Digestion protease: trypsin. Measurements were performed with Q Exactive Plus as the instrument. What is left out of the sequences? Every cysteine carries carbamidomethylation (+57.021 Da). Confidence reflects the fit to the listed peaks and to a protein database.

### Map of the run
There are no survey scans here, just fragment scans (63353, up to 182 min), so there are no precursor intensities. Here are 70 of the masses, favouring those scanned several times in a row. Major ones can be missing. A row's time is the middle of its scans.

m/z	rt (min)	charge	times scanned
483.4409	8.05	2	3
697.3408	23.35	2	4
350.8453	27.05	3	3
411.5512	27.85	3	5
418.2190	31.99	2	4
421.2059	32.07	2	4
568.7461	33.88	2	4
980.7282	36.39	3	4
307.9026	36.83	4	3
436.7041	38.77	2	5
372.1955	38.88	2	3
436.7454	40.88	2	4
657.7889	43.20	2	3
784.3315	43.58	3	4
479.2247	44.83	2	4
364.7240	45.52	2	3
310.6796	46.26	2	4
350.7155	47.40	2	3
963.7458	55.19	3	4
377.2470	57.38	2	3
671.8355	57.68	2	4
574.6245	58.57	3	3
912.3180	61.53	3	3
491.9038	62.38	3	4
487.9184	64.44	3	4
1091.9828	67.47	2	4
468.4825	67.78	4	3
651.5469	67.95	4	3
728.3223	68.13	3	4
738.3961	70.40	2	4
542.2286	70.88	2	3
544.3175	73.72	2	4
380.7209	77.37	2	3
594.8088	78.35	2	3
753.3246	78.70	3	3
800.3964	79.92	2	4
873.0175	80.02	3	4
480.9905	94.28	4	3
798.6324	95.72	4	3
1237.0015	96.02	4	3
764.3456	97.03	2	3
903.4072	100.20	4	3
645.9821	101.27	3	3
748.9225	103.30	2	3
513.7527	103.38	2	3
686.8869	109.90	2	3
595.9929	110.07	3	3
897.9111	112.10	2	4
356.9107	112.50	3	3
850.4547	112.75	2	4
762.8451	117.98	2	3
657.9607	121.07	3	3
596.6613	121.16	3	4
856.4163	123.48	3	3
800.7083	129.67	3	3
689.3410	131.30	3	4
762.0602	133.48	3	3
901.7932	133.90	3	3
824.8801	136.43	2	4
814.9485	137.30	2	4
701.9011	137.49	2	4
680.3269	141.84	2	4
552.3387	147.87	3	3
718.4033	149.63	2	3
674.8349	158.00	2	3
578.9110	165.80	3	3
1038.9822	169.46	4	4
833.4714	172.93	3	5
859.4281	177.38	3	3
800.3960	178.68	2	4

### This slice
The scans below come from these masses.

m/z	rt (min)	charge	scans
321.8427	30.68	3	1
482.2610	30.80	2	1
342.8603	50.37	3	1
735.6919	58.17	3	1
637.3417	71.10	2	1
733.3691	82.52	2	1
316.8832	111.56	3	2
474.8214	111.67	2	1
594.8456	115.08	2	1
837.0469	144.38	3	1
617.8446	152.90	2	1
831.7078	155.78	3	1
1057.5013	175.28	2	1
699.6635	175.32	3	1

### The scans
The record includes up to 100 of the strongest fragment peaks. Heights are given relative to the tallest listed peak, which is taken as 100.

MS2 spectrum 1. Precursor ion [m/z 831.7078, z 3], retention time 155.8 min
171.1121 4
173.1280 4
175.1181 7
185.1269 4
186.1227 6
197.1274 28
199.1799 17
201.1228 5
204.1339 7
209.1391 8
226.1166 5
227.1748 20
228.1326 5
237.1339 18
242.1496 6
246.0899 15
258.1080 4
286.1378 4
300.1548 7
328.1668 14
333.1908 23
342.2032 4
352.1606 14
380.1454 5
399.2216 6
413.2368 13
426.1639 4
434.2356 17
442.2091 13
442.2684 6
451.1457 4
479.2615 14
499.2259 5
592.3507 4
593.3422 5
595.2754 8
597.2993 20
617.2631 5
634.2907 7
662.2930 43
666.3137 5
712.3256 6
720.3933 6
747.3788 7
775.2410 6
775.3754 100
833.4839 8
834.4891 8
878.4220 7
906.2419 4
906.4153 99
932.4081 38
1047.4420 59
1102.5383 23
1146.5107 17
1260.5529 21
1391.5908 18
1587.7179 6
Proposed peptide: HVDFYIMPVMNVDGYDYTWK, probability 90%
What each peak is:
775.3754	b6
906.4153	b7
1047.4420	y8
662.2930	b5
932.4081	y7
197.1274	internal-PV
1102.5383	b9
333.1908	y2
1260.5529	y10
597.2993	y4
237.1339	b2
1391.5908	y11
1146.5107	y9
434.2356	y3
246.0899	internal-MN
352.1606	b3
328.1668	internal-MPV
442.2091	internal-PVMN
209.1391	a2
878.4220	a7
747.3788	a6
1587.7179	y13
712.3256	y5
499.2259	b4
380.1454	internal-DYT
451.1457	internal-DGYD
426.1639	internal-DFY

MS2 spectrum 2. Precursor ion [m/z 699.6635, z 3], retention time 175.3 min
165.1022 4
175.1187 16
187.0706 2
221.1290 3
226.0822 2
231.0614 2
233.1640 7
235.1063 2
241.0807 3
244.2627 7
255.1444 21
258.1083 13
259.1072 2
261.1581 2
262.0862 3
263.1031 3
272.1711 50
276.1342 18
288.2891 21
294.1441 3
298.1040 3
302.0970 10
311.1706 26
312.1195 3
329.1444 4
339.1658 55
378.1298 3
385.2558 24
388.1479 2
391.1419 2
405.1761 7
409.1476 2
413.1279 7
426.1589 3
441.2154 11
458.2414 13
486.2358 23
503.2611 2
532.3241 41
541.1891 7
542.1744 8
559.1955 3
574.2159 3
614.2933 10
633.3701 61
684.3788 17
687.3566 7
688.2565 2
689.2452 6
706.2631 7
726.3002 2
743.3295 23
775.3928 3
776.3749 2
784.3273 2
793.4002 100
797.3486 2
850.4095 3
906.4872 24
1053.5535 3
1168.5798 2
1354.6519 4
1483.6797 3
Proposed peptide: [Gln->pyro-Glu]-QNLFQEADDFLCTFLPR, probability 99%
What each peak is:
793.4002	y6
633.3701	y5
339.1658	b3
272.1711	y2
532.3241	y4
311.1706	a3
906.4872	y7
385.2558	y3
743.3295	b6
486.2358	b4
255.1444	y2-17
276.1342	internal-FQ
175.1187	y1
258.1083	internal-QE
458.2414	a4
614.2933	b5
302.0970	internal-ADD
405.1761	internal-FQE
233.1640	internal-LF-28
329.1444	internal-QEA
1354.6519	y11
1053.5535	y8
775.3928	y6-18
1483.6797	y12
378.1298	internal-DDF
263.1031	internal-DF
262.0862	internal-CT
231.0614	internal-DD
1168.5798	y9
776.3749	y6-17
797.3486	b7-17
235.1063	internal-DF-28
187.0706	internal-AD
503.2611	internal-NLFQ
261.1581	internal-LF
226.0822	b2

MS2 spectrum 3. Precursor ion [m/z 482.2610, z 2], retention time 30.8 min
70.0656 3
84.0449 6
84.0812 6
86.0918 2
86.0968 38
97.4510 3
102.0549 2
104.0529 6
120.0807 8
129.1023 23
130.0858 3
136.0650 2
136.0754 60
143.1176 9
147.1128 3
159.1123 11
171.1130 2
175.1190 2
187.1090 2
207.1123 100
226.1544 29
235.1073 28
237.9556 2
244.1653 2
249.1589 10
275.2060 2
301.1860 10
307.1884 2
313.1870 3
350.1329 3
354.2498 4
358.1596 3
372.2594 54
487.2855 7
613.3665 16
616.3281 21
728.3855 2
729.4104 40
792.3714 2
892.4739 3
Proposed peptide: AYIEDPKK, probability 99%
What each peak is:
207.1123	a2
136.0754	imm. Y
372.2594	y3
729.4104	y6
86.0968	imm. L/I
226.1544	internal-PK
235.1073	b2
129.1023	y1-18
616.3281	y5
487.2855	y4
84.0812	imm. K-17
84.0449	imm. E-18
354.2498	y3-18
147.1128	y1
130.0858	y1-17
892.4739	y7
358.1596	internal-IED
70.0656	imm. P
275.2060	y2
102.0549	imm. E

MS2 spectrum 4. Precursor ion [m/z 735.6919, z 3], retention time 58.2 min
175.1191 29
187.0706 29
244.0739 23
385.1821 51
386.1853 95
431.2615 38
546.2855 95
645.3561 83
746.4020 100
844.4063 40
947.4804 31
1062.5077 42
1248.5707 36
Proposed peptide: GKTEGVQSGIGEDSNTVDGNIK, probability 90%
What each peak is:
746.4020	y7
546.2855	y5
645.3561	y6
1062.5077	y10
431.2615	y4
1248.5707	y12
947.4804	y9
187.0706	internal-EG

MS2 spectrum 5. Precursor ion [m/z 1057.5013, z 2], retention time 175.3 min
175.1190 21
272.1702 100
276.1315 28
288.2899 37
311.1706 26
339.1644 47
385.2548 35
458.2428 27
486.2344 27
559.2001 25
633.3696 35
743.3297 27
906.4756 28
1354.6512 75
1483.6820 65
Relative to scan 2, this peptide measures about 17.02 Da heavier. Shared peaks include that scan's y1, y2, y3, y5, y7, y11 and y12.
Proposed peptide: QNLFQEADDFLCTFLPR, probability 90%
What each peak is:
272.1702	y2
1354.6512	y11
1483.6820	y12
339.1644	b3-17
385.2548	y3
633.3696	y5
276.1315	internal-FQ
906.4756	y7
486.2344	b4-17
743.3297	b6-17
175.1190	y1

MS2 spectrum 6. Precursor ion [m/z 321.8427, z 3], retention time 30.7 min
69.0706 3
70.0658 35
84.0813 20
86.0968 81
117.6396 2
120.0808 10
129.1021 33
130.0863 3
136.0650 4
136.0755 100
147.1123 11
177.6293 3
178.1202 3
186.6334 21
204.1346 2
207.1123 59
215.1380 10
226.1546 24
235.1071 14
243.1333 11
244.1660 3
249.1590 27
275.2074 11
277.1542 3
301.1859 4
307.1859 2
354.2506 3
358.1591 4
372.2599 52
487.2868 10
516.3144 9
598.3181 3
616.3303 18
The same neutral mass as scan 3, in a different charge state and at about the same time. The peaks in common include that scan's b2, y1, y2, y3, y4 and y5.
Proposed peptide: AYIEDPKK, probability 99%
What each peak is:
136.0755	imm. Y
86.0968	imm. L/I
207.1123	a2
372.2599	y3
70.0658	imm. P
129.1021	y1-18
249.1590	internal-YI-28
226.1546	internal-PK
186.6334	y3^2+
84.0813	imm. K-17
616.3303	y5
235.1071	b2
275.2074	y2
243.1333	internal-IE
147.1123	y1
215.1380	internal-IE-28
487.2868	y4
358.1591	internal-IED
130.0863	y1-17
178.1202	y3-17^2+
354.2506	y3-18
277.1542	internal-YI
598.3181	y5-18

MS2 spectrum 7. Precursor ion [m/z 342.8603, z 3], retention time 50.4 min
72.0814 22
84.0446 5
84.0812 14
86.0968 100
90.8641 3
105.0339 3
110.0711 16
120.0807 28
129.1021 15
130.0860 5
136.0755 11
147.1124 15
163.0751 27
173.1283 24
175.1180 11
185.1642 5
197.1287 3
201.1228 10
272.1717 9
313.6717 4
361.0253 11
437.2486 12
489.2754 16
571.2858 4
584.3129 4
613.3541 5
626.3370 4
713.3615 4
Proposed peptide: LSLSHSLNR, probability 99%
What each peak is:
86.0968	imm. L/I
173.1283	a2
489.2754	y4
110.0711	imm. H
175.1180	y1
201.1228	b2
713.3615	y6
626.3370	y5
313.6717	y5^2+

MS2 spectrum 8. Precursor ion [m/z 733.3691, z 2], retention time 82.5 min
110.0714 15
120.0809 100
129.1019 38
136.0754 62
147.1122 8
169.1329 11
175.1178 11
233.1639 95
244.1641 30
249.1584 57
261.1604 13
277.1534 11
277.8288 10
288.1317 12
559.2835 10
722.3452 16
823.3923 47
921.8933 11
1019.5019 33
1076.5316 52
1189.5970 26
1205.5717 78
Proposed peptide: FIEGPVTYSEAPR, probability 99%
What each peak is:
120.0809	imm. F
233.1639	a2
1205.5717	y11
136.0754	imm. Y
1076.5316	y10
823.3923	y7
1019.5019	y9
722.3452	y6
261.1604	b2
175.1178	y1
559.2835	y5

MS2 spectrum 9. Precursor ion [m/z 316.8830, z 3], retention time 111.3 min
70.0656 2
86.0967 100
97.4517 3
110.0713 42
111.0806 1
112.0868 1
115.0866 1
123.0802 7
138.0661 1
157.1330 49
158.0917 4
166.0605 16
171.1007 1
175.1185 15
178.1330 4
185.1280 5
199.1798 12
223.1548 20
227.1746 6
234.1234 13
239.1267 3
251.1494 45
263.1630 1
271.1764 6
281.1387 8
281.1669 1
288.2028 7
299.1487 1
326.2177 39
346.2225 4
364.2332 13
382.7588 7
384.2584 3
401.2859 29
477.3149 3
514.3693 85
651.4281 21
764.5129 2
Proposed peptide: ALLHLLLR, probability 99%
What each peak is:
86.0967	imm. L/I
514.3693	y4
157.1330	a2
251.1494	internal-LH
110.0713	imm. H
326.2177	y5^2+
401.2859	y3
651.4281	y5
223.1548	internal-LH-28
175.1185	y1
364.2332	internal-LLH
199.1798	internal-LL-28
288.2028	y2
382.7588	y6^2+
271.1764	y2-17
227.1746	internal-LL
185.1280	b2
158.0917	y1-17
477.3149	internal-LLHL
384.2584	y3-17
764.5129	y6
112.0868	imm. R-17

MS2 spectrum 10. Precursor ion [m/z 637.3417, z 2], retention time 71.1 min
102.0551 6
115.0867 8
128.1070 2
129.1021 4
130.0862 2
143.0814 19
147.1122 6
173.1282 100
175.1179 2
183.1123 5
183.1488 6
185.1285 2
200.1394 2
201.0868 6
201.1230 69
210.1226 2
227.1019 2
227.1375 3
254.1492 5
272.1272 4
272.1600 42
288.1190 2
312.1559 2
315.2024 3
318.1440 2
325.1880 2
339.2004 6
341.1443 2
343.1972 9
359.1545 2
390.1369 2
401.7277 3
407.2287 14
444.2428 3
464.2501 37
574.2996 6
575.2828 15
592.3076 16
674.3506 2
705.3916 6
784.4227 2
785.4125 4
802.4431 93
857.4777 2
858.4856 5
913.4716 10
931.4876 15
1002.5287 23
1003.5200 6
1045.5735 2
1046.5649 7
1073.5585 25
Proposed peptide: SLAAEPIQGPYK, probability 99%
What each peak is:
173.1282	a2
802.4431	y7
201.1230	b2
272.1600	b3
464.2501	y4
1073.5585	y10
1002.5287	y9
143.0814	internal-AA
592.3076	y5
575.2828	y5-17
931.4876	y8
407.2287	y3
913.4716	y8-18
343.1972	b4
115.0867	internal-AA-28
102.0551	imm. E
147.1122	y1
201.0868	internal-AE
339.2004	internal-PIQ
705.3916	y6
254.1492	b3-18
183.1123	b2-18
129.1021	y1-18
785.4125	y7-17
401.7277	y7^2+
315.2024	a4
325.1880	b4-18
318.1440	internal-GPY
185.1285	internal-LA
130.0862	y1-17
227.1019	internal-EP

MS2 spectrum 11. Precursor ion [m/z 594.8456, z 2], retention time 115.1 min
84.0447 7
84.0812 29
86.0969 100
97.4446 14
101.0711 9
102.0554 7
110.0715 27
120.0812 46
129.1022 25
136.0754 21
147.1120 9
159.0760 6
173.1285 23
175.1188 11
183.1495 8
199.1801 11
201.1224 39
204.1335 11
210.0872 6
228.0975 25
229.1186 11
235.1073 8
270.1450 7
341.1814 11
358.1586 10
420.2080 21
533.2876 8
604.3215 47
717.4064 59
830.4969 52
Proposed peptide: ASSIIIALTDGK, probability 99%
What each peak is:
86.0969	imm. L/I
717.4064	y7
830.4969	y8
604.3215	y6
201.1224	internal-SI
84.0812	imm. K-17
129.1022	y1-18
228.0975	b3-18
173.1285	internal-SI-28
420.2080	y4
341.1814	b4-18
204.1335	y2
147.1120	y1
533.2876	y5
159.0760	b2

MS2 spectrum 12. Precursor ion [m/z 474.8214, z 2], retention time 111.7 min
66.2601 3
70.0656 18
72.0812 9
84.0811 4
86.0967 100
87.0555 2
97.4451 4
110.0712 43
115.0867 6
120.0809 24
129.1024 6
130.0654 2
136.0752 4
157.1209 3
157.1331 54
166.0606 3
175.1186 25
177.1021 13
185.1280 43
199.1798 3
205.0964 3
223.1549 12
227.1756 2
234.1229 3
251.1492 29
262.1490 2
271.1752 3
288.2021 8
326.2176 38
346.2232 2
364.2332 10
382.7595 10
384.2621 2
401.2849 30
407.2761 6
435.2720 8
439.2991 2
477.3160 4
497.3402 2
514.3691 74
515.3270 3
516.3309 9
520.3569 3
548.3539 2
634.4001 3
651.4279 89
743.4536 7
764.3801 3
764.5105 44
The same neutral mass as scan 9, at another charge and at about the same time. Shared peaks include that scan's y1, y2, y3, y4, y5, y5^2+, y6 and y6^2+.
Proposed peptide: ALLHLLLR, probability 99%
What each peak is:
86.0967	imm. L/I
651.4279	y5
514.3691	y4
157.1331	a2
764.5105	y6
110.0712	imm. H
185.1280	b2
326.2176	y5^2+
401.2849	y3
251.1492	internal-LH
175.1186	y1
223.1549	internal-LH-28
382.7595	y6^2+
364.2332	internal-LLH
435.2720	b4
288.2021	y2
407.2761	a4
477.3160	internal-LLHL
199.1798	internal-LL-28
271.1752	y2-17
634.4001	y5-17
520.3569	a5
384.2621	y3-17
227.1756	internal-LL
439.2991	y7^2+
548.3539	b5
497.3402	y4-17

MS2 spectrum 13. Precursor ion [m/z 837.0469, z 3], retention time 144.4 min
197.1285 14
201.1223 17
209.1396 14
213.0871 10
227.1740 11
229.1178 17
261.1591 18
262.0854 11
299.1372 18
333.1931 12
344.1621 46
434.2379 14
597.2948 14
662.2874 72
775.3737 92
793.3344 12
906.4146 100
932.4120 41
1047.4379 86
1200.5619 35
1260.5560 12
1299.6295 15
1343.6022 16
Relative to scan 1, the neutral mass is about 16.02 Da heavier. Recurring here: that scan's b6, b7, y2, y3, y4, y7, y8 and y10.
Proposed peptide: HVDFYIMPVM[Oxidation]NVDGYDYTWK, probability 90%
What each peak is:
906.4146	b7
775.3737	b6
1047.4379	y8
662.2874	b5
344.1621	internal-PVM[Oxidation]
932.4120	y7
597.2948	y4
209.1396	a2
434.2379	y3
197.1285	internal-PV
1260.5560	y10
333.1931	y2
262.0854	internal-M[Oxidation]N

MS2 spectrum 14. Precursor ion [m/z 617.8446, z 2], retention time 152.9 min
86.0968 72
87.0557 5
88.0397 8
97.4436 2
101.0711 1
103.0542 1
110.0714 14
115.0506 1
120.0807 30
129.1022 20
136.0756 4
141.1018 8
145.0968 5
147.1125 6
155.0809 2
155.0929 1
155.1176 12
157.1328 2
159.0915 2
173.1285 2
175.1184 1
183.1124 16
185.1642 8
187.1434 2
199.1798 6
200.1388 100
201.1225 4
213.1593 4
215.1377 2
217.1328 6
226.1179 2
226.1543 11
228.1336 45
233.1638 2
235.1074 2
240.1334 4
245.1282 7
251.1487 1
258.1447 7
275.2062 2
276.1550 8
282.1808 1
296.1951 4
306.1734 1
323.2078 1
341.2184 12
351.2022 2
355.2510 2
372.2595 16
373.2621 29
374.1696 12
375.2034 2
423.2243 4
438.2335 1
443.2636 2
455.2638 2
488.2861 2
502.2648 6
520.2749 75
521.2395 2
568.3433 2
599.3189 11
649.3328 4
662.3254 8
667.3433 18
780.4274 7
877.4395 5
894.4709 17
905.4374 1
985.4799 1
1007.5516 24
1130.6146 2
Proposed peptide: NIINLFPFEK, probability 99%
What each peak is:
200.1388	a2
520.2749	y4
86.0968	imm. L/I
228.1336	b2
120.0807	imm. F
1007.5516	y8
129.1022	y1-18
667.3433	y5
894.4709	y7
374.1696	internal-PFE
341.2184	b3
276.1550	y2
780.4274	y6
258.1447	y2-18
245.1282	internal-FP
217.1328	internal-FP-28
147.1125	y1
502.2648	y4-18
87.0557	a1
877.4395	y7-17
649.3328	y5-18
423.2243	y3
375.2034	internal-NLF
521.2395	internal-FPFE
568.3433	b5
455.2638	b4
488.2861	internal-INLF
438.2335	b4-17
323.2078	b3-18

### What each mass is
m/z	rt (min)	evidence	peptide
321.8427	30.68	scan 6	AYIEDPKK
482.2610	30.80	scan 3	AYIEDPKK
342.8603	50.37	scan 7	LSLSHSLNR
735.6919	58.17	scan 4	GKTEGVQSGIGEDSNTVDGNIK
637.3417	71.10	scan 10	SLAAEPIQGPYK
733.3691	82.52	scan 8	FIEGPVTYSEAPR
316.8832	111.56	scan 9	ALLHLLLR
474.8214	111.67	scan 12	ALLHLLLR
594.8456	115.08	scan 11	ASSIIIALTDGK
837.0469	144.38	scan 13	HVDFYIMPVM[Oxidation]NVDGYDYTWK
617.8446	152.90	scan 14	NIINLFPFEK
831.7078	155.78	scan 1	HVDFYIMPVMNVDGYDYTWK
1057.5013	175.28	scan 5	QNLFQEADDFLCTFLPR
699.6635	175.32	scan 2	[Gln->pyro-Glu]-QNLFQEADDFLCTFLPR